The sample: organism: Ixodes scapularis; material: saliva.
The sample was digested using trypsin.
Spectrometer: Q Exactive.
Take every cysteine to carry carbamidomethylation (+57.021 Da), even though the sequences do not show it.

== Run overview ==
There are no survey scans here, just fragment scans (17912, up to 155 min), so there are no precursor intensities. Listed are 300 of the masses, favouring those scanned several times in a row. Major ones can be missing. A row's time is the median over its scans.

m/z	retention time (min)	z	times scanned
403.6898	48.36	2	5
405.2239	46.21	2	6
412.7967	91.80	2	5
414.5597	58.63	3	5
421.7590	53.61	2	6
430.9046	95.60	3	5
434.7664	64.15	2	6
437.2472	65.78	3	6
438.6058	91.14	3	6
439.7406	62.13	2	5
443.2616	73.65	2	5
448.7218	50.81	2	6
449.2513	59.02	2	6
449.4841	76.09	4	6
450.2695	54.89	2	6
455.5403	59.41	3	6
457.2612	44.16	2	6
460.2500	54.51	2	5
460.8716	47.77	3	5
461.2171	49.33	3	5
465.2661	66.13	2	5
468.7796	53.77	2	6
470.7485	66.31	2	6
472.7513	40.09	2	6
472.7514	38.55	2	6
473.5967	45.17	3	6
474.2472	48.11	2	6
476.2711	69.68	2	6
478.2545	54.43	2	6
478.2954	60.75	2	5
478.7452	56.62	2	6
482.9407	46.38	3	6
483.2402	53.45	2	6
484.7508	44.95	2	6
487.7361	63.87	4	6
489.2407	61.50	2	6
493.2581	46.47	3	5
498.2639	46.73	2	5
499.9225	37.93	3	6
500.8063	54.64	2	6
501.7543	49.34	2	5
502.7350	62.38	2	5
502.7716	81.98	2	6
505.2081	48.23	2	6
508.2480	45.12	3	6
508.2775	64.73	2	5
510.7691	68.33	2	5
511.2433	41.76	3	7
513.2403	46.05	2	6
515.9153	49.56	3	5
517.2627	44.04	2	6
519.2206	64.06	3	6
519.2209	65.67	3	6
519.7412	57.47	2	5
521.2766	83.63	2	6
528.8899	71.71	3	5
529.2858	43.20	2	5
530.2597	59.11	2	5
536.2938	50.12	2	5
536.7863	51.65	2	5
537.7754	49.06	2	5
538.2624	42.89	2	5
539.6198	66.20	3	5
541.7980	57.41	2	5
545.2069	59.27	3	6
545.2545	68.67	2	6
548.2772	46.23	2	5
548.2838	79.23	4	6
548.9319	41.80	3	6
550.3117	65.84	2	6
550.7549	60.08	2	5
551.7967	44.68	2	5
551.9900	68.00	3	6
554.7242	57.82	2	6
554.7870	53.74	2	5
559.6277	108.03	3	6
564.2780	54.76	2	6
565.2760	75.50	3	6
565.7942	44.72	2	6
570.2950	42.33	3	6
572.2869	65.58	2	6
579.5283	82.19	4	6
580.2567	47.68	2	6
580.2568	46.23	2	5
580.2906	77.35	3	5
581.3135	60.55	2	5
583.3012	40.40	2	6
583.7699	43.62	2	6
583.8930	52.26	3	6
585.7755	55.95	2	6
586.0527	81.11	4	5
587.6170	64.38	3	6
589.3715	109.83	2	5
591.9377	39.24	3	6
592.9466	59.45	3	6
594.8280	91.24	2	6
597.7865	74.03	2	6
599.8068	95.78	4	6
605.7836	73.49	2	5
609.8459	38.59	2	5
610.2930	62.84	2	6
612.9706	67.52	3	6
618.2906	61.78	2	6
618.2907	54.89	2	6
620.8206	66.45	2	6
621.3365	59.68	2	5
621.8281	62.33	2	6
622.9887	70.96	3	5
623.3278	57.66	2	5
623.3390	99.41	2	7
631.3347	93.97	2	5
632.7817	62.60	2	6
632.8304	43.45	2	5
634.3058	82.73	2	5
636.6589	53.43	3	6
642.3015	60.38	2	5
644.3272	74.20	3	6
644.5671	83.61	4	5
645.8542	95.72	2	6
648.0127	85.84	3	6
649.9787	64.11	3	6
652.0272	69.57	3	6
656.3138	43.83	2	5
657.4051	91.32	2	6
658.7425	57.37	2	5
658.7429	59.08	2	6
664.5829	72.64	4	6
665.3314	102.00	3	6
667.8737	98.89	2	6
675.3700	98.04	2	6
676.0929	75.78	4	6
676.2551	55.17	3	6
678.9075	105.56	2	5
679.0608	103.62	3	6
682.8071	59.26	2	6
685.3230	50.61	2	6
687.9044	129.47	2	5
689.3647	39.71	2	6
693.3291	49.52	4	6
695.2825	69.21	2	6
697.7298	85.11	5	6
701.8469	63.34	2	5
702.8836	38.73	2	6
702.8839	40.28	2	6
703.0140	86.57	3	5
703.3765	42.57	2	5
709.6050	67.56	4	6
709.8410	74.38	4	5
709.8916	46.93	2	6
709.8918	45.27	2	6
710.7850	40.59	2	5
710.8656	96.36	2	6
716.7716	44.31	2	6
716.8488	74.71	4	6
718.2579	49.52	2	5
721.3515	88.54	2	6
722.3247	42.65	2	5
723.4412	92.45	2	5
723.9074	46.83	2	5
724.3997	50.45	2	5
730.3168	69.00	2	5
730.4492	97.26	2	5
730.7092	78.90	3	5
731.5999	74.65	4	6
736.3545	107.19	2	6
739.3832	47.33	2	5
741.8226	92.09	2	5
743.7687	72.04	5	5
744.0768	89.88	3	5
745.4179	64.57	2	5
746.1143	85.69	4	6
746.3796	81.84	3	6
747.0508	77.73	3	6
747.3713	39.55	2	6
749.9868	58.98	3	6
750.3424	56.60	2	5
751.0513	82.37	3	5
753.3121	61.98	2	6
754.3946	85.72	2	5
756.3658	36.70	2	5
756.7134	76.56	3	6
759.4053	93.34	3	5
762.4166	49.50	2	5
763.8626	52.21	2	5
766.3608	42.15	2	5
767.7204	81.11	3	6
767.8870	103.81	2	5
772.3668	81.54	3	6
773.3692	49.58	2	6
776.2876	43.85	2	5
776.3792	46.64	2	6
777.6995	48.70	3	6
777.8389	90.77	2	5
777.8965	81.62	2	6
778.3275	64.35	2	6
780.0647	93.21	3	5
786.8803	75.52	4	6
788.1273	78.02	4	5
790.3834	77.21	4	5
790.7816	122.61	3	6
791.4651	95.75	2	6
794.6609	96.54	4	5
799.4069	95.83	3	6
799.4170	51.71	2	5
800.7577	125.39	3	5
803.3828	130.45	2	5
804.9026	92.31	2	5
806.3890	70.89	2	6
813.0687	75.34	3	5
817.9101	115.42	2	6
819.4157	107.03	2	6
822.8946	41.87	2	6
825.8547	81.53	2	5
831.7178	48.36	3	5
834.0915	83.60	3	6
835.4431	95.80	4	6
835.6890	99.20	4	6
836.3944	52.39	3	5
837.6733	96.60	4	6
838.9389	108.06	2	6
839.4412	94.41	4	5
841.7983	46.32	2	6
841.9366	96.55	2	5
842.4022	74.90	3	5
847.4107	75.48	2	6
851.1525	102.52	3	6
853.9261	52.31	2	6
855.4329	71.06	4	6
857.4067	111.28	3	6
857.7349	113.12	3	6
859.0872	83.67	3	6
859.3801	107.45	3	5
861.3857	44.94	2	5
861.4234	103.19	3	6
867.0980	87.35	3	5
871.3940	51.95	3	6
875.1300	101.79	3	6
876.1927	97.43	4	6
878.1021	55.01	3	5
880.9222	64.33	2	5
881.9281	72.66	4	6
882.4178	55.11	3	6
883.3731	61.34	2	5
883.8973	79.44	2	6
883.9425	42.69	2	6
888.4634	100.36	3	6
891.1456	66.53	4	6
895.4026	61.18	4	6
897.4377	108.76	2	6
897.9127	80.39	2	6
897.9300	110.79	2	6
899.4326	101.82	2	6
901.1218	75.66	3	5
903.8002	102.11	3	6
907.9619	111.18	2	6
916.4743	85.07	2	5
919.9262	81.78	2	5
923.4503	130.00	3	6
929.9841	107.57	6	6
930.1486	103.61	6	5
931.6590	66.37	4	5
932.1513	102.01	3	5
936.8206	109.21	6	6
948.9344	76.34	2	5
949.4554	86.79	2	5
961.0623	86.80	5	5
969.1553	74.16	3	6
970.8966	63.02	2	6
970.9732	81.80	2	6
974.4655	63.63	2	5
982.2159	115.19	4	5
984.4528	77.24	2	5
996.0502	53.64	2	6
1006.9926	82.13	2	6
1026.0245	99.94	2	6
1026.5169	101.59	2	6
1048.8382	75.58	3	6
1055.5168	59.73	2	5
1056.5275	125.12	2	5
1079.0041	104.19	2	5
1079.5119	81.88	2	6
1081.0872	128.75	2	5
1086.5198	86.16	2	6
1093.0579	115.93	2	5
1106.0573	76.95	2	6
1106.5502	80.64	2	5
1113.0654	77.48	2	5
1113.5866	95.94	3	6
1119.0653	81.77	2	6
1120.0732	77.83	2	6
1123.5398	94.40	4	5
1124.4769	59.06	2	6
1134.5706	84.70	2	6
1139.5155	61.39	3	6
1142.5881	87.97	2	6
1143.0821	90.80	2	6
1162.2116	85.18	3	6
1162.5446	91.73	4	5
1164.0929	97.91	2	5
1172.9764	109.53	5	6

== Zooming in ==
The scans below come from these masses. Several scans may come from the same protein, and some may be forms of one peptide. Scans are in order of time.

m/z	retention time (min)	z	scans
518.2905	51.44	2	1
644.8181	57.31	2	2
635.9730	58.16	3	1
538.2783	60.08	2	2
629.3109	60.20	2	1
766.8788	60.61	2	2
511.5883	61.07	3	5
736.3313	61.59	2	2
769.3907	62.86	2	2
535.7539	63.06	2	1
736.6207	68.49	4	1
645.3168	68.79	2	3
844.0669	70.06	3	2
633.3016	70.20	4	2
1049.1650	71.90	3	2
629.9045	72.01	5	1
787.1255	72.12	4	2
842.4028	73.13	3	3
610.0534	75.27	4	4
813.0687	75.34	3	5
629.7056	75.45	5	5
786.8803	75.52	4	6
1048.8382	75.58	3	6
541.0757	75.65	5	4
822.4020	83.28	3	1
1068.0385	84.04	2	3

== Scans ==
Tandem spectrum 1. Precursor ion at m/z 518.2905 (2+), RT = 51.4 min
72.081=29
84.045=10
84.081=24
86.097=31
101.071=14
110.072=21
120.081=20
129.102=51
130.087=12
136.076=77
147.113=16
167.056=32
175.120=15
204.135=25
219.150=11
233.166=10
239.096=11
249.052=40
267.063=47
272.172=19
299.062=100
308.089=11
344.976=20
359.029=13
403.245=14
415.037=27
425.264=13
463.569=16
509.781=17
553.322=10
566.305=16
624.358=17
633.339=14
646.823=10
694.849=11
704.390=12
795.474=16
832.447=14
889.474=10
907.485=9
Top candidate: VFRPFGQGK
ID confidence: almost certain
Protein: Putative vitellogenin-2 (A0A4D5RG15)
Peaks accounted for: immonium V (72.081) | immonium Q-17 (84.045) | immonium K-17 (84.081) | immonium Q (101.071) | immonium F (120.081) | y1-18 (129.102) | y1-17 (130.087) | y1 (147.113) | y2 (204.135) | a2 (219.150) | b3 (403.245) | prec-17^2 (509.781) | y6 (633.339) | b6 (704.390) | b7 (832.447) | b8 (889.474)

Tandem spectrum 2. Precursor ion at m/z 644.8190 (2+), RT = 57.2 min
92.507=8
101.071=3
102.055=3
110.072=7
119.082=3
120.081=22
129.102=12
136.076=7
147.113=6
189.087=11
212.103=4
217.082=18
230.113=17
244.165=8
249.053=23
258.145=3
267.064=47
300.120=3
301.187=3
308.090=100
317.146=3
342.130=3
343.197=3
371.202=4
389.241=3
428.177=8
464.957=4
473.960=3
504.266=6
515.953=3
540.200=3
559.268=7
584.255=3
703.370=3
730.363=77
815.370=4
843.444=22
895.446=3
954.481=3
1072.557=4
Top candidate: TDTQLPEDLEK
ID confidence: about even
Not ruled out: TDTQLPEDIEK (about even)
Protein: Putative vitellogenin-2 (A0A4D5RG15)
Fragments explained for the first candidate: immonium Q (101.071) | immonium E (102.055) | y1-18 (129.102) | y1 (147.113) | a2 (189.087) | b2 (217.082) | y2-18 (258.145) | b3-18 (300.120) | int PED (342.130) | int TQL (343.197) | y3 (389.241) | b4-18 (428.177) | y4 (504.266) | b5 (559.268) | int PEDLE (584.255) | y6 (730.363) | y7 (843.444) | y8-17 (954.481) | y9 (1072.557)

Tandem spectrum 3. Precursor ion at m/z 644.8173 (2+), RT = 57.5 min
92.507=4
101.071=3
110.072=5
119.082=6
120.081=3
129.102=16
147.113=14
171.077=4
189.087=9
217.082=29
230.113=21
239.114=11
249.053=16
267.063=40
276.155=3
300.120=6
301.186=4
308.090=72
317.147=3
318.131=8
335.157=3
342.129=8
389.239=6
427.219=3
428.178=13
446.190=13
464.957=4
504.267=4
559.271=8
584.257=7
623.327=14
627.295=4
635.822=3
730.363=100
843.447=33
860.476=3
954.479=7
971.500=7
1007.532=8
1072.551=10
Top candidate: TDTQLPEDLEK
ID confidence: about even
Not ruled out: TDTQLPEDIEK (about even)
Protein: Putative vitellogenin-2 (A0A4D5RG15)
Fragments explained for the first candidate: immonium Q (101.071) | y1-18 (129.102) | y1 (147.113) | a2 (189.087) | b2 (217.082) | int TQ (230.113) | y2 (276.155) | b3-18 (300.120) | b3 (318.131) | int PED (342.129) | y3 (389.239) | b4-18 (428.178) | b4 (446.190) | y4 (504.267) | b5 (559.271) | int PEDLE (584.257) | y6 (730.363) | y7 (843.447) | y8-17 (954.479) | y8 (971.500) | y9 (1072.551)

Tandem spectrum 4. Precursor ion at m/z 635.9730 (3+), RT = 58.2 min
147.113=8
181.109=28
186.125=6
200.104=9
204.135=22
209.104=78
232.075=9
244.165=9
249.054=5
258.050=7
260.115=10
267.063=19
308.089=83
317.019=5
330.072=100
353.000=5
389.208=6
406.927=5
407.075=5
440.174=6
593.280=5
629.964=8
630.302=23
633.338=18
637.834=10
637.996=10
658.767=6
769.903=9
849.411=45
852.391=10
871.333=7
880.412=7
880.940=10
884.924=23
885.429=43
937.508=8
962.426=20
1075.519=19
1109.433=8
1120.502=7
Relative to scan 1, the neutral mass is about 870.33 Da heavier. The peaks in common include scan 1's y1, y2 and y6.
Top candidate: HACATSENVFRPFGQGK
ID confidence: almost certain
Protein: Putative vitellogenin-2 (A0A4D5RG15)
Peaks accounted for: y1 (147.113) | a2 (181.109) | y2-18 (186.125) | y2 (204.135) | b2 (209.104) | y4 (389.208) | b4 (440.174) | prec-18^3 (629.964) | prec-17^3 (630.302) | y6 (633.338) | y15^2 (849.411) | b8 (871.333) | b16^2 (880.412) | y16^2 (884.924) | y16^2 13C (885.429)

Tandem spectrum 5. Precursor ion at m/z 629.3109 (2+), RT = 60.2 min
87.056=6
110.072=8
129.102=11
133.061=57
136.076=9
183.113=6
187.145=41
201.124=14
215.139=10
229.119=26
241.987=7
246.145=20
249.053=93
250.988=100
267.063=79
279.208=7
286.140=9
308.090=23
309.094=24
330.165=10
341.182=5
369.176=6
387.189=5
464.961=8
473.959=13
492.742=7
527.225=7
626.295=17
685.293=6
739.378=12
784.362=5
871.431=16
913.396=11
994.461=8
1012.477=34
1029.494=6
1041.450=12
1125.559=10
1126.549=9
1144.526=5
Top candidate: LDGTPEHYVIN
ID confidence: almost certain
Protein: Putative vitellogenin-2 (A0A4D5RG15)
Peaks accounted for: immonium N (87.056) | immonium H (110.072) | y1 (133.061) | immonium Y (136.076) | a2 (201.124) | b2 (229.119) | y2 (246.145) | b3 (286.140) | b4-18 (369.176) | b4 (387.189) | int PEHY (527.225) | int PEHYV (626.295) | int PEHYVI (739.378) | y7 (871.431) | b8 (913.396) | b9-18 (994.461) | b9 (1012.477) | y9 (1029.494) | b10 (1125.559) | y10 (1144.526)

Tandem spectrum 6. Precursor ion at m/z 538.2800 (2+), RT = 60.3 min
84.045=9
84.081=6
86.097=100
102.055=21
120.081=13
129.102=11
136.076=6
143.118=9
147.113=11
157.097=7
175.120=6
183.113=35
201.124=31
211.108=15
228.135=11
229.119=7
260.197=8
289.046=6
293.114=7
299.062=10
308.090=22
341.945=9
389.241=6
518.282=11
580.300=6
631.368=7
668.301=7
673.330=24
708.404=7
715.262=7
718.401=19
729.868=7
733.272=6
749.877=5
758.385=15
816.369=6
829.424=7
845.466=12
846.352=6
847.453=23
Top candidate: EVESLEELK
ID confidence: almost certain
Protein: Putative vitellogenin-2 (A0A4D5RG15)
Peaks accounted for: immonium E-18 (84.045) | immonium K-17 (84.081) | immonium L/I (86.097) | a1 (102.055) | y1-18 (129.102) | y1 (147.113) | a2 (201.124) | b2-18 (211.108) | b2 (229.119) | y2 (260.197) | y3 (389.241) | y4 (518.282) | y5 (631.368) | y6 (718.401) | b7 (816.369)

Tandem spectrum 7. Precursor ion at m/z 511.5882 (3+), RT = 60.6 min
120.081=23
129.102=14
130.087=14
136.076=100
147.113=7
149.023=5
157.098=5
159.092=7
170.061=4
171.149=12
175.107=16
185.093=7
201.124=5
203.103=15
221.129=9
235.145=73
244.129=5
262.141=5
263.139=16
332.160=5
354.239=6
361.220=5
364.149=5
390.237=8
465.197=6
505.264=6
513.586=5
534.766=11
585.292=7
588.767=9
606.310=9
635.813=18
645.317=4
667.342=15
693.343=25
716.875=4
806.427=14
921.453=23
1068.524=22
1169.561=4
Top candidate: YVTTFDLSTDKDK
ID confidence: almost certain
Protein: Putative vitellogenin-2 (A0A4D5RG15)
Peaks accounted for: immonium F (120.081) | y1-18 (129.102) | y1-17 (130.087) | immonium Y (136.076) | y1 (147.113) | int TT-28 (175.107) | int TT-18 (185.093) | int VT (201.124) | int TT (203.103) | a2 (235.145) | y2-18 (244.129) | y2 (262.141) | b2 (263.139) | int TFD (364.149) | y3 (390.237) | int TTFD (465.197) | y4 (505.264) | y9^2 (534.766) | y10^2 (585.292) | y5 (606.310) | y11^2 (635.813) | y6 (693.343) | y7 (806.427) | y8 (921.453) | y9 (1068.524) | y10 (1169.561)

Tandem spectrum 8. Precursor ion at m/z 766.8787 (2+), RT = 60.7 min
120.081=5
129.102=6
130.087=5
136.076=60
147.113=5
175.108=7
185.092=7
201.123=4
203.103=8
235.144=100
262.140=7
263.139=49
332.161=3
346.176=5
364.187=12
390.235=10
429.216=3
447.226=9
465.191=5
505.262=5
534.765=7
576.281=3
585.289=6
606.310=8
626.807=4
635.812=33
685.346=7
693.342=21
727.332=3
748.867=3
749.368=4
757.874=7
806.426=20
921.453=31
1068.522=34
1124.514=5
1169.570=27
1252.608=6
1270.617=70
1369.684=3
The same neutral mass as scan 7, at another charge and at about the same time. The peaks in common include that scan's y6, y7, y8, y9, y9^2, y10, y10^2 and y11^2.
Top candidate: YVTTFDLSTDKDK
ID confidence: almost certain
Protein: Putative vitellogenin-2 (A0A4D5RG15)
Peaks accounted for: immonium F (120.081) | y1-18 (129.102) | y1-17 (130.087) | immonium Y (136.076) | y1 (147.113) | int TT-28 (175.108) | int TT-18 (185.092) | int VT (201.123) | int TT (203.103) | a2 (235.144) | y2 (262.140) | b2 (263.139) | b3-18 (346.176) | b3 (364.187) | y3 (390.235) | b4-18 (447.226) | y4 (505.262) | y9^2 (534.765) | y10-18^2 (576.281) | y10^2 (585.289) | y5 (606.310) | y11-18^2 (626.807) | y11^2 (635.812) | y12^2 (685.346) | y6 (693.342) | b6 (727.332) | prec-18^2 (757.874) | y7 (806.426) | y8 (921.453) | y9 (1068.522) | y10 (1169.570) | y11-18 (1252.608) | y11 (1270.617) | y12 (1369.684)

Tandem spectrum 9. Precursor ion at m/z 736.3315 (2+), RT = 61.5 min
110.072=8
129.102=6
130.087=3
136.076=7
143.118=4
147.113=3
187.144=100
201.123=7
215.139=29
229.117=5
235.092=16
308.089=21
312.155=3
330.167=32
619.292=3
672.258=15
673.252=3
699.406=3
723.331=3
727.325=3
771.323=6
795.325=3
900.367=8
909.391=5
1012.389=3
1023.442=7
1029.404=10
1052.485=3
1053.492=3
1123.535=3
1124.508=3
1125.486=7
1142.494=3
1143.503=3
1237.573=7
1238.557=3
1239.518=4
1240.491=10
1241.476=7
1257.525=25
Top candidate: TLDLEEVHDANTD
ID confidence: almost certain
Protein: Putative vitellogenin-2 (A0A4D5RG15)
Peaks accounted for: immonium H (110.072) | a2 (187.144) | int LD-28 (201.123) | b2 (215.139) | int LD (229.117) | y2 (235.092) | b3-18 (312.155) | b3 (330.167) | b11^2 (619.292) | y6 (672.258) | prec-18^2 (727.325) | y7 (771.323) | y8 (900.367) | y9-17 (1012.389) | y9 (1029.404) | b9 (1052.485) | b9 13C (1053.492) | b10 (1123.535) | y10-17 (1125.486) | y10 (1142.494) | y10 13C (1143.503) | b11 (1237.573) | y11-18 (1239.518) | y11-17 (1240.491) | y11 (1257.525)

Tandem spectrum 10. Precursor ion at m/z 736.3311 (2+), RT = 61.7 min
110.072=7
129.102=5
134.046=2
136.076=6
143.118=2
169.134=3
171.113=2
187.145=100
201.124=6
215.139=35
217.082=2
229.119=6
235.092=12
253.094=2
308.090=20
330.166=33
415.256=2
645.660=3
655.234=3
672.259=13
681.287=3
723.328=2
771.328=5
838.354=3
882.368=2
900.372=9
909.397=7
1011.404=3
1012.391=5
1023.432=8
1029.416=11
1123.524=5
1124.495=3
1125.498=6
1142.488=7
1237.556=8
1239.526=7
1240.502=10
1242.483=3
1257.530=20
The same precursor as scan 9 and at about the same time. The peaks in common include that scan's b11, y2, y6, y7, y8, y9, y10 and y11.
Top candidate: TLDLEEVHDANTD
ID confidence: almost certain
Protein: Putative vitellogenin-2 (A0A4D5RG15)
Peaks accounted for: immonium H (110.072) | y1 (134.046) | a2 (187.145) | int LD-28 (201.124) | b2 (215.139) | y2-18 (217.082) | int LD (229.119) | y2 (235.092) | int HD (253.094) | b3 (330.166) | y6-17 (655.234) | y6 (672.259) | y7 (771.328) | y8-18 (882.368) | y8 (900.372) | y9-18 (1011.404) | y9-17 (1012.391) | y9 (1029.416) | b10 (1123.524) | y10-18 (1124.495) | y10 (1142.488) | b11 (1237.556) | y11-18 (1239.526) | y11-17 (1240.502) | y11 (1257.530)

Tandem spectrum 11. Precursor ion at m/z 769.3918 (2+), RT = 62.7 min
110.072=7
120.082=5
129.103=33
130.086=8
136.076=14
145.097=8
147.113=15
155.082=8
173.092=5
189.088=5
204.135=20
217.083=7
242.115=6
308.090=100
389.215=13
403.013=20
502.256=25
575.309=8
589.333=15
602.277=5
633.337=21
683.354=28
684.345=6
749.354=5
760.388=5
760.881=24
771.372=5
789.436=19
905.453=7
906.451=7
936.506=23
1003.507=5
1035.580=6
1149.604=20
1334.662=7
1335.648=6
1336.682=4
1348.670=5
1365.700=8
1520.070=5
Against scan 4, the neutral mass is about 368.13 Da lighter. Shared peaks include that scan's y1, y2, y4 and y6.
Top candidate: ATSENVFRPFGQGK
ID confidence: almost certain
Protein: Putative vitellogenin-2 (A0A4D5RG15)
Peaks accounted for: immonium F (120.082) | y1-18 (129.103) | y1-17 (130.086) | a2 (145.097) | y1 (147.113) | b2-18 (155.082) | b2 (173.092) | int TS (189.088) | y2 (204.135) | int SE (217.083) | b3-18 (242.115) | y4 (389.215) | y10^2 (575.309) | b6 (602.277) | y6 (633.337) | y12^2 (683.354) | b7 (749.354) | prec-18^2 (760.388) | prec-17^2 (760.881) | y7 (789.436) | b8 (905.453) | b8 13C (906.451) | y8 (936.506) | y9 (1035.580) | y10 (1149.604) | b12 (1334.662) | y12-17 (1348.670) | y12 (1365.700)

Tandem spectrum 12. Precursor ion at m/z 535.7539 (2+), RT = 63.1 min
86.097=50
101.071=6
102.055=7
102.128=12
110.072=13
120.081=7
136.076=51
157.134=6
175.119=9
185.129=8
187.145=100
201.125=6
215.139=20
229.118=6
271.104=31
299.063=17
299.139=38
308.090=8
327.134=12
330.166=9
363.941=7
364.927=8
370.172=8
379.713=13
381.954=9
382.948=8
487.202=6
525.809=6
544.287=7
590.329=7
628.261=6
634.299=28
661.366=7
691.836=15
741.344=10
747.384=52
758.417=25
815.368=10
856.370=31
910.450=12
Relative to scan 10, the neutral mass is about 401.15 Da lighter. Shared peaks include that scan's b2 and b3. Shifted by that mass: scan 10's y6 to 271.104 (y2 here), y7 to 370.172 (y3 here), y9 to 628.261 (y5 here), y10 to 741.344 (y6 here), y11 to 856.370 (y7 here).
Top candidate: TLDLEEVHD
ID confidence: almost certain
Protein: Putative vitellogenin-2 (A0A4D5RG15)
Peaks accounted for: immonium L/I (86.097) | immonium E (102.055) | immonium H (110.072) | a2 (187.145) | int LD-28 (201.125) | b2 (215.139) | int LD (229.118) | y2 (271.104) | b3 (330.166) | y3 (370.172) | int DLEE (487.202) | y5 (628.261) | y6 (741.344) | y7 (856.370)

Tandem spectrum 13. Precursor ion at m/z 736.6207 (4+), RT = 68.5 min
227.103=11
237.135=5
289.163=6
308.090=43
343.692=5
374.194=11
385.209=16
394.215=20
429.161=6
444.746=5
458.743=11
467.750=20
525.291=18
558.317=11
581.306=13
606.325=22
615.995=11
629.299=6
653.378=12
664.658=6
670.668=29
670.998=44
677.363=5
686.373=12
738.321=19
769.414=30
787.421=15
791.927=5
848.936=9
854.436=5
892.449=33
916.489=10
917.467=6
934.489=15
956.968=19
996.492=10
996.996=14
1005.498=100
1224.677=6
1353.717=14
Top candidate: VHHIAQTFPESDEVESLEELKHVNR
ID confidence: almost certain
Protein: Putative vitellogenin-2 (A0A4D5RG15)
Peaks accounted for: int PE (227.103) | b2 (237.135) | y2 (289.163) | b6^2 (343.692) | b3 (374.194) | b7-18^2 (385.209) | b7^2 (394.215) | int PESD (429.161) | b8-18^2 (458.743) | b8^2 (467.750) | y4 (525.291) | b5 (558.317) | y17^3 (670.668) | y17^3 13C (670.998) | y11^2 (677.363) | b6 (686.373) | b7-18 (769.414) | b7 (787.421) | y14^2 (848.936) | y15^2 (892.449) | b8-18 (916.489) | b8-17 (917.467) | b8 (934.489) | y16^2 (956.968) | y17-18^2 (996.492) | y17-18^2 13C (996.996) | y17^2 (1005.498) | y10 (1224.677) | y11 (1353.717)

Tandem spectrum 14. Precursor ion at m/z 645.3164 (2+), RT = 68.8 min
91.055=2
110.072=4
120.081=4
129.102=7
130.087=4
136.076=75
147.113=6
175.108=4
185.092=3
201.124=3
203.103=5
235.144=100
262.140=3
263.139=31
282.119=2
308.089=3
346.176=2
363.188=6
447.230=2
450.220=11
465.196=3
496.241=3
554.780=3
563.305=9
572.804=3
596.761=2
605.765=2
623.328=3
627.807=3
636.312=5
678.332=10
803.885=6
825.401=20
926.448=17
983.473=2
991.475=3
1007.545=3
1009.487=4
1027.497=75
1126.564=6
Relative to scan 7, this peptide measures about 243.12 Da lighter. Shared peaks include that scan's b2, y1 and y2. Shifted by that mass: that scan's y5 to 363.188 (y3 here), y6 to 450.220 (y4 here), y7 to 563.305 (y5 here), y8 to 678.332 (y6 here), y9 to 825.401 (y7 here).
Top candidate: YVTTFDLSTDK
ID confidence: almost certain
Protein: Putative vitellogenin-2 (A0A4D5RG15)
Peaks accounted for: immonium F (120.081) | y1-18 (129.102) | y1-17 (130.087) | immonium Y (136.076) | y1 (147.113) | int TT-28 (175.108) | int TT-18 (185.092) | int VT (201.124) | int TT (203.103) | a2 (235.144) | y2 (262.140) | b2 (263.139) | b3-18 (346.176) | y3 (363.188) | y4 (450.220) | int TTFD (465.196) | y10-18^2 (554.780) | y5 (563.305) | prec-18^2 (636.312) | y6 (678.332) | y7 (825.401) | y8 (926.448) | y9-18 (1009.487) | y9 (1027.497) | y10 (1126.564)

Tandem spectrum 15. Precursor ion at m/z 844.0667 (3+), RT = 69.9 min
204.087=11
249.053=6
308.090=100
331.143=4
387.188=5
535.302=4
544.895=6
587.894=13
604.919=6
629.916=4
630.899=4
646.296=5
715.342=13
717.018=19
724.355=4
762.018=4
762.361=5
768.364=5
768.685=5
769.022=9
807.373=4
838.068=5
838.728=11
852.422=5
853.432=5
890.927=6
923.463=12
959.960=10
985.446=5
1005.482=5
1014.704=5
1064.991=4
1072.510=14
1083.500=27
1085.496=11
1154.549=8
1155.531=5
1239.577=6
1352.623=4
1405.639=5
Top candidate: LDGTPEHYVINHACATSENVFR
ID confidence: highly likely
Protein: Putative vitellogenin-2 (A0A4D5RG15)
Peaks accounted for: b4 (387.188) | y4 (535.302) | y11^2 (646.296) | b13-18^2 (715.342) | b13^2 (724.355) | prec-18^3 (838.068) | y7 (852.422) | y7 13C (853.432) | y15^2 (890.927) | y8 (923.463) | y18^2 (1072.510) | y9 (1083.500) | y12 (1405.639)

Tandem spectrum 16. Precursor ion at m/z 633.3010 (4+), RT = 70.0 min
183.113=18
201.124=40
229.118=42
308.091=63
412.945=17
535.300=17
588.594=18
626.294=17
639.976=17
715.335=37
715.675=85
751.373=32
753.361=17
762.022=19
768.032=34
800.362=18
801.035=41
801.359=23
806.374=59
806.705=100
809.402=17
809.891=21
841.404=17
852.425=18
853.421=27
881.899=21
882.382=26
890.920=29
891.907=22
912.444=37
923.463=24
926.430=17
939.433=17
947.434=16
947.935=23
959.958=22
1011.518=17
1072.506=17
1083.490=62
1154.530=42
Same neutral mass as scan 15, at another charge and at about the same time. The peaks in common include that scan's y4, y7, y8, y9, y15^2 and y18^2.
Top candidate: LDGTPEHYVINHACATSENVFR
ID confidence: almost certain
Protein: Putative vitellogenin-2 (A0A4D5RG15)
Peaks accounted for: a2 (201.124) | b2 (229.118) | y4 (535.300) | int PEHYV (626.294) | y16^3 (639.976) | y18^3 (715.335) | y18^3 13C (715.675) | y6 (751.373) | y20^3 (768.032) | y21^3 (806.374) | y21^3 13C (806.705) | y14^2 (809.402) | y7 (852.425) | b16-17^2 (881.899) | y15^2 (890.920) | y8 (923.463) | y18^2 (1072.506) | y9 (1083.490) | y10 (1154.530)

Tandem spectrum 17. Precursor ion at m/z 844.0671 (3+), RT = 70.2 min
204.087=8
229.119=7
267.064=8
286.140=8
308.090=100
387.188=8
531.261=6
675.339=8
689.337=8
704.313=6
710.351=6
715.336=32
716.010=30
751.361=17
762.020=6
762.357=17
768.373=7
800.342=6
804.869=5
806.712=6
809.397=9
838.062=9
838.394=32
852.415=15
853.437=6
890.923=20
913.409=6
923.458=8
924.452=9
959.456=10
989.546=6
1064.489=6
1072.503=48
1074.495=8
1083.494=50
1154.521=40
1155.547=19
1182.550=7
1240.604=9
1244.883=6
The same precursor as scan 15 and at about the same time. The peaks in common include scan 15's b4, y7, y8, y9, y15^2 and y18^2.
Top candidate: LDGTPEHYVINHACATSENVFR
ID confidence: almost certain
Protein: Putative vitellogenin-2 (A0A4D5RG15)
Peaks accounted for: b2 (229.119) | b3 (286.140) | b4 (387.188) | b13-18^2 (715.336) | y6 (751.361) | y14^2 (809.397) | prec-18^3 (838.062) | prec-17^3 (838.394) | y7 (852.415) | y15^2 (890.923) | b8 (913.409) | y8 (923.458) | y16^2 (959.456) | y18^2 (1072.503) | y9 (1083.494) | y10 (1154.521)

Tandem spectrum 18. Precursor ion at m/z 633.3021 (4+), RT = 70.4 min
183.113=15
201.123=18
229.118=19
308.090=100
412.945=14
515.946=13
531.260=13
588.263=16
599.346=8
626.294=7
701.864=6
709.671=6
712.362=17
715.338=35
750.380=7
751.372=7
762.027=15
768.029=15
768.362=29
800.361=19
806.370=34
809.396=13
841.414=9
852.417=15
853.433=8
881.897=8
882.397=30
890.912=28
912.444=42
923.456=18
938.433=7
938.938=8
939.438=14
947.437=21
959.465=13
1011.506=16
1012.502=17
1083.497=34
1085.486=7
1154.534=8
The same neutral mass as scan 17, in a different charge state and at about the same time. The peaks in common include scan 17's y6, y7, y8, y9, y10, y14^2, y15^2 and y16^2.
Top candidate: LDGTPEHYVINHACATSENVFR
ID confidence: almost certain
Protein: Putative vitellogenin-2 (A0A4D5RG15)
Peaks accounted for: a2 (201.123) | b2 (229.118) | int PEHYV (626.294) | y18^3 (715.338) | y6 (751.372) | y20^3 (768.029) | y20^3 13C (768.362) | y21^3 (806.370) | y14^2 (809.396) | y7 (852.417) | b16-17^2 (881.897) | y15-17^2 (882.397) | y15^2 (890.912) | y8 (923.456) | y16^2 (959.465) | y9 (1083.497) | y10 (1154.534)

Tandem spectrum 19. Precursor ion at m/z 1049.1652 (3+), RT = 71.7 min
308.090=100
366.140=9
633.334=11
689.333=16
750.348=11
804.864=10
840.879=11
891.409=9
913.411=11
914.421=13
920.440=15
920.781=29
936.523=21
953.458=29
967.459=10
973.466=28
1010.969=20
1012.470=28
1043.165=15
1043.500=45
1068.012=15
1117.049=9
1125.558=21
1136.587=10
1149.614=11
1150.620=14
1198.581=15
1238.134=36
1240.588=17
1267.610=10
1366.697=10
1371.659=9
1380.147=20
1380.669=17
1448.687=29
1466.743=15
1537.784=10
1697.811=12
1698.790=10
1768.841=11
Compared with scan 17, the neutral mass is about 615.29 Da heavier. Shared peaks include scan 17's b8. Moved by the same mass, divided by the ion's charge: that scan's y14^2 to 1117.049 (y20^2 here), y15^2 to 1198.581 (y21^2 here), y18^2 to 1380.147 (y24^2 here).
Top candidate: LDGTPEHYVIN[Deamidated]HACATSENVFRPFGQGK
ID confidence: highly likely
Protein: Putative vitellogenin-2 (A0A4D5RG15)
Peaks accounted for: y6 (633.334) | b12^2 (689.333) | b7 (750.348) | b14^2 (804.864) | b8 (913.411) | b8 13C (914.421) | y8 (936.523) | y17^2 (953.458) | y18^2 (1010.969) | b9 (1012.470) | prec-18^3 (1043.165) | prec-17^3 (1043.500) | y20^2 (1117.049) | b10 (1125.558) | y10 (1149.614) | y10 13C (1150.620) | y21^2 (1198.581) | b11 (1240.588) | y24-17^2 (1371.659) | y24^2 (1380.147) | b13 (1448.687) | y13 (1466.743) | y14 (1537.784) | y15 (1697.811) | y16 (1768.841)

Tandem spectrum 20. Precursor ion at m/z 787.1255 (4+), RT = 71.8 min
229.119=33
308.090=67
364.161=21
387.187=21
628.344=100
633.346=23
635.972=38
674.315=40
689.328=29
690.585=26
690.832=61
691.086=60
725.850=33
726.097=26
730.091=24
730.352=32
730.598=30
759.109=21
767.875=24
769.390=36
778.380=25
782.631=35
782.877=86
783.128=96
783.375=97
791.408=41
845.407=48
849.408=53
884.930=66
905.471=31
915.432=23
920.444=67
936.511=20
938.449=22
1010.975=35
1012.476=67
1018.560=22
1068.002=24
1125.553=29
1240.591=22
The same neutral mass as scan 19, in a different charge state and at about the same time. Recurring here: that scan's b9, b10, b11, b12^2, y6, y8 and y18^2.
Top candidate: LDGTPEHYVIN[Deamidated]HACATSENVFRPFGQGK
ID confidence: highly likely
Protein: Putative vitellogenin-2 (A0A4D5RG15)
Peaks accounted for: b2 (229.119) | int PEH (364.161) | b4 (387.187) | y6 (633.346) | y17^3 (635.972) | y18^3 (674.315) | b12^2 (689.328) | y14^2 (769.390) | prec-18^4 (782.631) | prec-17^4 (782.877) | prec-17^4 13C (783.128) | prec-17^4 13C2 (783.375) | y15^2 (849.408) | y16^2 (884.930) | y24^3 (920.444) | y8 (936.511) | y18^2 (1010.975) | b9 (1012.476) | y9-17 (1018.560) | b10 (1125.553) | b11 (1240.591)

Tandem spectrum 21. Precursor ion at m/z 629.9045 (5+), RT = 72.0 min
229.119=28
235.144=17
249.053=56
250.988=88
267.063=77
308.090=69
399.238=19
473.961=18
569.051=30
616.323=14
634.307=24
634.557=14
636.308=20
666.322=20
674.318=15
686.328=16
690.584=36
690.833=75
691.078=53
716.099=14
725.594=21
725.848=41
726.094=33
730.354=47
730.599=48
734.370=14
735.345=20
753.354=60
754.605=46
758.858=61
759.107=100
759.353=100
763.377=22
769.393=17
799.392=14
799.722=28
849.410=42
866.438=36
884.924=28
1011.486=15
Top candidate: LDGTPEHYVINHACATSENVFRPFGQGK as its M+1 isotope
ID confidence: less likely
Not ruled out: LDGTPEHYVIN[Deamidated]HACATSENVFRPFGQGK (less likely)
Protein: Putative vitellogenin-2 (A0A4D5RG15), if the peptide is right
Fragments explained for the first candidate: b2 (229.119) | y14^2 (769.393) | y15^2 (849.410) | y16^2 (884.924)

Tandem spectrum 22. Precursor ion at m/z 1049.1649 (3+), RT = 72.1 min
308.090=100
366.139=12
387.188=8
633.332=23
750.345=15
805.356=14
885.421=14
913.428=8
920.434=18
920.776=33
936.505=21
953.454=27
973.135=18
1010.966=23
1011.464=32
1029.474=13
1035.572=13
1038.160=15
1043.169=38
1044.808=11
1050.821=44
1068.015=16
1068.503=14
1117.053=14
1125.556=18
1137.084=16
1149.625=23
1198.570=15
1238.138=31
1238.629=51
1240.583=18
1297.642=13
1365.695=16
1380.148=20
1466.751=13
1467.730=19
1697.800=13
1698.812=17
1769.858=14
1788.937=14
The same neutral mass as scan 20, in a different charge state and at about the same time. Shared peaks include scan 20's b4, b10, b11, y6, y8 and y18^2.
Top candidate: LDGTPEHYVIN[Deamidated]HACATSENVFRPFGQGK
ID confidence: highly likely
Protein: Putative vitellogenin-2 (A0A4D5RG15)
Peaks accounted for: b4 (387.188) | y6 (633.332) | b7 (750.345) | y8 (936.505) | y17^2 (953.454) | y18^2 (1010.966) | y27^3 (1011.464) | y9 (1035.572) | prec-18^3 (1043.169) | y20^2 (1117.053) | b10 (1125.556) | y10 (1149.625) | y21^2 (1198.570) | b11 (1240.583) | y12 (1365.695) | y24^2 (1380.148) | y13 (1466.751) | y15 (1697.800) | y15 13C (1698.812)

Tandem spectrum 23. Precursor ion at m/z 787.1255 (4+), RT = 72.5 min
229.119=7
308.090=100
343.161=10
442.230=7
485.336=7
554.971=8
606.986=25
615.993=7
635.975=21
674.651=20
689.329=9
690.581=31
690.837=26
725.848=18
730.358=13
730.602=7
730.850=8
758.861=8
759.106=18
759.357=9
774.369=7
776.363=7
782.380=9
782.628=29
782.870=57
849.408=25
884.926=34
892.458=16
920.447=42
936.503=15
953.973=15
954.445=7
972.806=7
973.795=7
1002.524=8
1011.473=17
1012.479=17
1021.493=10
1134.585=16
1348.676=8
Same precursor as scan 20. The peaks in common include that scan's b2, b9, b12^2, y8, y15^2, y16^2, y17^3 and y24^3.
Top candidate: LDGTPEHYVIN[Deamidated]HACATSENVFRPFGQGK
ID confidence: highly likely
Protein: Putative vitellogenin-2 (A0A4D5RG15)
Peaks accounted for: b2 (229.119) | int ENV (343.161) | y17^3 (635.975) | b12^2 (689.329) | y27^4 (758.861) | y27^4 13C (759.106) | y27^4 13C2 (759.357) | prec-18^4 (782.628) | prec-17^4 (782.870) | y15^2 (849.408) | y16^2 (884.926) | y24^3 (920.447) | y8 (936.503) | y27^3 (1011.473) | b9 (1012.479) | y12-17 (1348.676)

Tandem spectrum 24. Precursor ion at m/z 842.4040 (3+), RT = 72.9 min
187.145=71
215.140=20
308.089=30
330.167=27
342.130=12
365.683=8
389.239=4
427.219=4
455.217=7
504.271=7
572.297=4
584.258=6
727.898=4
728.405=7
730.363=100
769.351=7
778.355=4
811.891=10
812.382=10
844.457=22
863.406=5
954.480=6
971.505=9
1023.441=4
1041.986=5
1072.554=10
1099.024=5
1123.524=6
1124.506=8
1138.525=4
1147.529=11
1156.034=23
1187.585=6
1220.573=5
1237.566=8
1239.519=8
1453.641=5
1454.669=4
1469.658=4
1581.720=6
Top candidate: TLDLEEVHDANTDTQLPEDLEK
ID confidence: about even
Not ruled out: TLDLEEVHDANTDTQLPEDIEK (about even)
Protein: Putative vitellogenin-2 (A0A4D5RG15)
Fragments explained for the first candidate: a2 (187.145) | b2 (215.140) | b3 (330.167) | int PED (342.130) | y6^2 (365.683) | y3 (389.239) | int LPED (455.217) | y4 (504.271) | b5 (572.297) | int PEDLE (584.258) | y6 (730.363) | b14-17^2 (769.351) | y15^2 (863.406) | y8-17 (954.480) | y8 (971.505) | y18^2 (1041.986) | y9 (1072.554) | b10 (1123.524) | y20-17^2 (1147.529) | y20^2 (1156.034) | y10 (1187.585) | b11 (1237.566) | b13 (1453.641)

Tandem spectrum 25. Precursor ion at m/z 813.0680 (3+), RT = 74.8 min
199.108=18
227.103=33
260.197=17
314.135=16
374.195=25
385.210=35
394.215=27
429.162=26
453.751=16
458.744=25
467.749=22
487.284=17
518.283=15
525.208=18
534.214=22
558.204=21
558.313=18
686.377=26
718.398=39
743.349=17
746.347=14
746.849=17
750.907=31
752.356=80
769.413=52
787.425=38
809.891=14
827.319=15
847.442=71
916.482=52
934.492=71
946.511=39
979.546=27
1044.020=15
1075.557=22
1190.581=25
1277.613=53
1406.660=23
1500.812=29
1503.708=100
Compared with scan 13, this peptide measures about 506.27 Da lighter. Recurring here: scan 13's b3, b5, b6, b7, b7^2, b8 and b8^2. Shifted by that mass, divided by the ion's charge: that scan's y10 to 718.398 (y6 here), y11 to 847.442 (y7 here), y17^2 to 752.356 (y13^2 here).
Top candidate: VHHIAQTFPESDEVESLEELK
ID confidence: almost certain
Protein: Putative vitellogenin-2 (A0A4D5RG15)
Peaks accounted for: int PE-28 (199.108) | int PE (227.103) | y2 (260.197) | int PES (314.135) | b3 (374.195) | b7-18^2 (385.210) | b7^2 (394.215) | int PESD (429.162) | b8-18^2 (458.744) | b8^2 (467.749) | y4 (518.283) | int PESDE (558.204) | b5 (558.313) | b6 (686.377) | y6 (718.398) | y13-18^2 (743.349) | b13^2 (746.347) | b13^2 13C (746.849) | y13^2 (752.356) | b7-18 (769.413) | b7 (787.425) | y7 (847.442) | b8-18 (916.482) | b8 (934.492) | y8 (946.511) | y9 (1075.557) | y10 (1190.581) | y11 (1277.613) | y12 (1406.660) | y13 (1503.708)

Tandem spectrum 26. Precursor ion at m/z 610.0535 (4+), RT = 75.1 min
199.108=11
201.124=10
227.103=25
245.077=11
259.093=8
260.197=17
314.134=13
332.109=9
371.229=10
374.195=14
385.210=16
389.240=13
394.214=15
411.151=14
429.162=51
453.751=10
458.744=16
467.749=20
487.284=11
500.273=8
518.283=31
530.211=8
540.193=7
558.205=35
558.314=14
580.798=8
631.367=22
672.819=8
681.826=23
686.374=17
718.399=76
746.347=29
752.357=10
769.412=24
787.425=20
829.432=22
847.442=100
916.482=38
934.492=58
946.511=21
The same neutral mass as scan 25, at another charge and at about the same time. Recurring here: scan 25's b8^2, b13^2, y2, y4, y6, y7, y8 and y13^2.
Top candidate: VHHIAQTFPESDEVESLEELK
ID confidence: almost certain
Protein: Putative vitellogenin-2 (A0A4D5RG15)
Peaks accounted for: int PE-28 (199.108) | int SL (201.124) | int PE (227.103) | int DE (245.077) | int EE (259.093) | y2 (260.197) | int PES (314.134) | int ESD (332.109) | y3-18 (371.229) | b3 (374.195) | b7-18^2 (385.210) | y3 (389.240) | b7^2 (394.214) | int PESD (429.162) | b8-18^2 (458.744) | b8^2 (467.749) | y4-18 (500.273) | y4 (518.283) | int PESDE (558.205) | b5 (558.314) | b10^2 (580.798) | y5 (631.367) | b12-18^2 (672.819) | b12^2 (681.826) | b6 (686.374) | y6 (718.399) | b13^2 (746.347) | y13^2 (752.357) | b7-18 (769.412) | b7 (787.425) | y7-18 (829.432) | y7 (847.442) | b8-18 (916.482) | b8 (934.492) | y8 (946.511)

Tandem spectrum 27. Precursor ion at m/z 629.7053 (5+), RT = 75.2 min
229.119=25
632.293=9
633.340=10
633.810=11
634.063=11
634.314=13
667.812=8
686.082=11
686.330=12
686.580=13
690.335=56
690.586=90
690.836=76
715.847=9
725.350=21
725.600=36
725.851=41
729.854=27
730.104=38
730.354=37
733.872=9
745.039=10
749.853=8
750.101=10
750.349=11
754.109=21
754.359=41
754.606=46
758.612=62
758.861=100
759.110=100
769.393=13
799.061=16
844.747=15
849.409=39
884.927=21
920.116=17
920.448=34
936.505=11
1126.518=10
Against scan 22, the neutral mass is about 0.98 Da lighter. Recurring here: that scan's b7, y6 and y8.
Top candidate: LDGTPEHYVINHACATSENVFRPFGQGK
ID confidence: highly likely
Protein: Putative vitellogenin-2 (A0A4D5RG15)
Peaks accounted for: b2 (229.119) | y6 (633.340) | b13-17^2 (715.847) | y13^2 (733.872) | b7 (750.349) | y14^2 (769.393) | y21^3 (799.061) | y22^3 (844.747) | y15^2 (849.409) | y16^2 (884.927) | y24^3 (920.116) | y24^3 13C (920.448) | y8 (936.505)

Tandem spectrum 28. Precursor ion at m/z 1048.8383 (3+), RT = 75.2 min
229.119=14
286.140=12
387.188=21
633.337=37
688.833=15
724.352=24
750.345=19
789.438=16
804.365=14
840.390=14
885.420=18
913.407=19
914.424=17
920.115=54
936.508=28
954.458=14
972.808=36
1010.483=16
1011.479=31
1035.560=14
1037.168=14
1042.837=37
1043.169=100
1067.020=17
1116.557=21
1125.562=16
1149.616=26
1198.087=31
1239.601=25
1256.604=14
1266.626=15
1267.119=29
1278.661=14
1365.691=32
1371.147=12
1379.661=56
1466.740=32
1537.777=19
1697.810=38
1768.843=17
The same neutral mass as scan 27, at another charge and at about the same time. Recurring here: that scan's b2, b7, y6 and y8.
Top candidate: LDGTPEHYVINHACATSENVFRPFGQGK
ID confidence: almost certain
Protein: Putative vitellogenin-2 (A0A4D5RG15)
Peaks accounted for: b2 (229.119) | b3 (286.140) | b4 (387.188) | y6 (633.337) | b12^2 (688.833) | b13^2 (724.352) | b7 (750.345) | y7 (789.438) | b14^2 (804.365) | b8 (913.407) | y8 (936.508) | y18^2 (1010.483) | prec-18^3 (1042.837) | prec-17^3 (1043.169) | y19^2 (1067.020) | y20^2 (1116.557) | b10 (1125.562) | y10 (1149.616) | y21^2 (1198.087) | b11 (1239.601) | y22^2 (1266.626) | y22^2 13C (1267.119) | y11 (1278.661) | y12 (1365.691) | y24-17^2 (1371.147) | y24^2 (1379.661) | y13 (1466.740) | y14 (1537.777) | y15 (1697.810) | y16 (1768.843)

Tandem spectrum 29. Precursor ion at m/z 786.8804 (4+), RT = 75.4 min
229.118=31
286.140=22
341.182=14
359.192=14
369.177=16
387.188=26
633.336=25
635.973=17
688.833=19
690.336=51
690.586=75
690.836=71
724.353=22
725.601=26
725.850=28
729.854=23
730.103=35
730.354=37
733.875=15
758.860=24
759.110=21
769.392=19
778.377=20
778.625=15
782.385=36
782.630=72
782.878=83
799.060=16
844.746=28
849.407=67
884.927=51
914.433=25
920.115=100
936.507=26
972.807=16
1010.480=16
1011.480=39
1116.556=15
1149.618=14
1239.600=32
The same neutral mass as scan 28, at another charge and at about the same time. Shared peaks include that scan's b11, b12^2, b13^2, y6, y8, y10, y18^2 and y20^2.
Top candidate: LDGTPEHYVINHACATSENVFRPFGQGK
ID confidence: almost certain
Protein: Putative vitellogenin-2 (A0A4D5RG15)
Peaks accounted for: b2 (229.118) | b3 (286.140) | a4 (359.192) | b4-18 (369.177) | b4 (387.188) | y6 (633.336) | y17^3 (635.973) | b12^2 (688.833) | b13^2 (724.353) | y26^4 (729.854) | y26^4 13C (730.103) | y26^4 13C2 (730.354) | y13^2 (733.875) | y14^2 (769.392) | prec-18^4 (782.385) | prec-17^4 (782.630) | prec-17^4 13C (782.878) | y21^3 (799.060) | y22^3 (844.746) | y15^2 (849.407) | y16^2 (884.927) | y24^3 (920.115) | y8 (936.507) | y26^3 (972.807) | y18^2 (1010.480) | y20^2 (1116.556) | y10 (1149.618) | b11 (1239.600)

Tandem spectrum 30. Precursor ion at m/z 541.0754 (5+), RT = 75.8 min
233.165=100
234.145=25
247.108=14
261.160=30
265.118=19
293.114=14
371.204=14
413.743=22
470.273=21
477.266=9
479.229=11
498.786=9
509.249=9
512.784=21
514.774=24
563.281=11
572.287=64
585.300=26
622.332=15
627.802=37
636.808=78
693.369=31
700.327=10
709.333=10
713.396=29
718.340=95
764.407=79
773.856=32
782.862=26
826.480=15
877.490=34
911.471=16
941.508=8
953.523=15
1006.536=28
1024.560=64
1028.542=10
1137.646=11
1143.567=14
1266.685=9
Top candidate: FISGLNHLAALEYEDSDIKDVHSK
ID confidence: almost certain
Protein: Putative vitellogenin-2 (A0A4D5RG15)
Peaks accounted for: a2 (233.165) | y2 (234.145) | b2 (261.160) | int EY-28 (265.118) | int EY (293.114) | y3 (371.204) | y7^2 (413.743) | y4 (470.273) | b9^2 (477.266) | y12^3 (479.229) | b10^2 (512.784) | y9^2 (514.774) | y10-18^2 (563.281) | y10^2 (572.287) | y5 (585.300) | y11-18^2 (627.802) | y11^2 (636.808) | y12-18^2 (709.333) | y6 (713.396) | y12^2 (718.340) | y13-18^2 (773.856) | y13^2 (782.862) | y7 (826.480) | y8 (941.508) | b9 (953.523) | b10 (1024.560) | y9 (1028.542) | b11 (1137.646) | y10 (1143.567) | b12 (1266.685)

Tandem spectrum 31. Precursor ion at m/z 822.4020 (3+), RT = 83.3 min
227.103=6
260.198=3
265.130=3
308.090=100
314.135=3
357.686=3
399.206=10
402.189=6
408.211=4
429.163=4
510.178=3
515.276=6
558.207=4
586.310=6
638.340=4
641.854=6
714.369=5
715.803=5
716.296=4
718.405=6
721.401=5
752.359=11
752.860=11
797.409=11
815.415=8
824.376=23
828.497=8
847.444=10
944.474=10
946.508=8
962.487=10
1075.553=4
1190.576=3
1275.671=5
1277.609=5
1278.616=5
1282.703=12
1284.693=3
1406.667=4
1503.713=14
Compared with scan 26, the neutral mass is about 28.00 Da heavier. The peaks in common include that scan's y2, y6, y7, y8 and y13^2. Shifted by that mass, divided by the ion's charge: that scan's b3 to 402.189, b5 to 586.310, b6 to 714.369, b7 to 815.415, b7^2 to 408.211.
Top candidate: [Formyl]-VHHIAQTFPESDEVESLEELK
ID confidence: highly likely
Protein: Putative vitellogenin-2 (A0A4D5RG15)
Peaks accounted for: int PE (227.103) | y2 (260.198) | b2 (265.130) | int PES (314.135) | b6^2 (357.686) | b7-18^2 (399.206) | b3 (402.189) | b7^2 (408.211) | int PESD (429.163) | b4 (515.276) | int PESDE (558.207) | b5 (586.310) | b6 (714.369) | y6 (718.405) | y13^2 (752.359) | y13^2 13C (752.860) | b7-18 (797.409) | b7 (815.415) | y7 (847.444) | b8-18 (944.474) | y8 (946.508) | b8 (962.487) | y9 (1075.553) | y10 (1190.576) | y11 (1277.609) | y11 13C (1278.616) | y12 (1406.667) | y13 (1503.713)

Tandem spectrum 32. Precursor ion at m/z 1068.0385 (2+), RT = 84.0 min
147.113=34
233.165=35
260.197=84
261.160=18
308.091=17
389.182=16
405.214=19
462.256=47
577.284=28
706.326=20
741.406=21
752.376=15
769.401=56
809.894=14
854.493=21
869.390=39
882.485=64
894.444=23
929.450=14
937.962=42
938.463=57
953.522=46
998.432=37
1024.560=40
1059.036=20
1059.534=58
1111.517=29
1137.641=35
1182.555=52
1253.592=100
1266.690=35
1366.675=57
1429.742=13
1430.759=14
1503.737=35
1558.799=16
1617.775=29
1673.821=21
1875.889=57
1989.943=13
Relative to scan 30, this peptide measures about 566.28 Da lighter. Shared peaks include that scan's b2, b9, b10, b11 and b12. Shifted by that mass: scan 30's y6 to 147.113 (y1 here), y7 to 260.197 (y2 here), y9 to 462.256 (y4 here), y10 to 577.284 (y5 here).
Top candidate: FISGLNHLAALEYEDSDIK
ID confidence: almost certain
Protein: Putative vitellogenin-2 (A0A4D5RG15)
Peaks accounted for: y1 (147.113) | a2 (233.165) | y2 (260.197) | b2 (261.160) | b4 (405.214) | y4 (462.256) | y5 (577.284) | y6 (706.326) | a7 (741.406) | y13^2 (752.376) | b7 (769.401) | a8 (854.493) | y7 (869.390) | b8 (882.485) | y16^2 (894.444) | y17^2 (937.962) | y17^2 13C (938.463) | b9 (953.522) | y8 (998.432) | b10 (1024.560) | prec-18^2 (1059.036) | prec-17^2 (1059.534) | y9 (1111.517) | b11 (1137.641) | y10 (1182.555) | y11 (1253.592) | b12 (1266.690) | y12 (1366.675) | b13 (1429.742) | y13 (1503.737) | b14 (1558.799) | y14 (1617.775) | b15 (1673.821) | b17 (1875.889)

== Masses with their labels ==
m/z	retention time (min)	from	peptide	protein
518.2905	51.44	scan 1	VFRPFGQGK	Putative vitellogenin-2 (A0A4D5RG15)
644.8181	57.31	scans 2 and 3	TDTQLPEDLEK (I or L uncertain)	Putative vitellogenin-2 (A0A4D5RG15)
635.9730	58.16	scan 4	HACATSENVFRPFGQGK	Putative vitellogenin-2 (A0A4D5RG15)
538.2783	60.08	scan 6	EVESLEELK	Putative vitellogenin-2 (A0A4D5RG15)
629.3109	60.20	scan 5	LDGTPEHYVIN	Putative vitellogenin-2 (A0A4D5RG15)
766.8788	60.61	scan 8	YVTTFDLSTDKDK	Putative vitellogenin-2 (A0A4D5RG15)
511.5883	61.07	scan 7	YVTTFDLSTDKDK	Putative vitellogenin-2 (A0A4D5RG15)
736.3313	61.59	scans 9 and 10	TLDLEEVHDANTD	Putative vitellogenin-2 (A0A4D5RG15)
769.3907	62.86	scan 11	ATSENVFRPFGQGK	Putative vitellogenin-2 (A0A4D5RG15)
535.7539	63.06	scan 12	TLDLEEVHD	Putative vitellogenin-2 (A0A4D5RG15)
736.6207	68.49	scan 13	VHHIAQTFPESDEVESLEELKHVNR	Putative vitellogenin-2 (A0A4D5RG15)
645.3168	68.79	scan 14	YVTTFDLSTDK	Putative vitellogenin-2 (A0A4D5RG15)
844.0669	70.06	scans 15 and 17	LDGTPEHYVINHACATSENVFR	Putative vitellogenin-2 (A0A4D5RG15)
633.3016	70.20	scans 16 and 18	LDGTPEHYVINHACATSENVFR	Putative vitellogenin-2 (A0A4D5RG15)
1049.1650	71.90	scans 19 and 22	LDGTPEHYVIN[Deamidated]HACATSENVFRPFGQGK	Putative vitellogenin-2 (A0A4D5RG15)
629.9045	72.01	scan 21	LDGTPEHYVINHACATSENVFRPFGQGK as its M+1 isotope (only a guess)	Putative vitellogenin-2 (A0A4D5RG15), if the peptide is right
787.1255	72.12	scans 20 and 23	LDGTPEHYVIN[Deamidated]HACATSENVFRPFGQGK	Putative vitellogenin-2 (A0A4D5RG15)
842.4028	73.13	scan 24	TLDLEEVHDANTDTQLPEDLEK (I or L uncertain)	Putative vitellogenin-2 (A0A4D5RG15)
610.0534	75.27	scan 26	VHHIAQTFPESDEVESLEELK	Putative vitellogenin-2 (A0A4D5RG15)
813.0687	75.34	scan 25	VHHIAQTFPESDEVESLEELK	Putative vitellogenin-2 (A0A4D5RG15)
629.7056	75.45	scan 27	LDGTPEHYVINHACATSENVFRPFGQGK	Putative vitellogenin-2 (A0A4D5RG15)
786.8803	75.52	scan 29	LDGTPEHYVINHACATSENVFRPFGQGK	Putative vitellogenin-2 (A0A4D5RG15)
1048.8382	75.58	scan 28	LDGTPEHYVINHACATSENVFRPFGQGK	Putative vitellogenin-2 (A0A4D5RG15)
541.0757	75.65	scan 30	FISGLNHLAALEYEDSDIKDVHSK	Putative vitellogenin-2 (A0A4D5RG15)
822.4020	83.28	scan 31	[Formyl]-VHHIAQTFPESDEVESLEELK	Putative vitellogenin-2 (A0A4D5RG15)
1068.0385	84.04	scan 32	FISGLNHLAALEYEDSDIK	Putative vitellogenin-2 (A0A4D5RG15)

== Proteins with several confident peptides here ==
- Scans 1, 2, 3, 4, 5, 6, 7, 8, 9, 10, 11, 12, 13, 14, 15, 16, 17, 18, 19, 20, 22, 23, 24, 25, 26, 27, 28, 29, 30, 31 and 32: 17 peptides of Putative vitellogenin-2 (A0A4D5RG15). These scans cover residues 223-250 and 259-342 of its 1537 residues. Scan 21 may belong here too.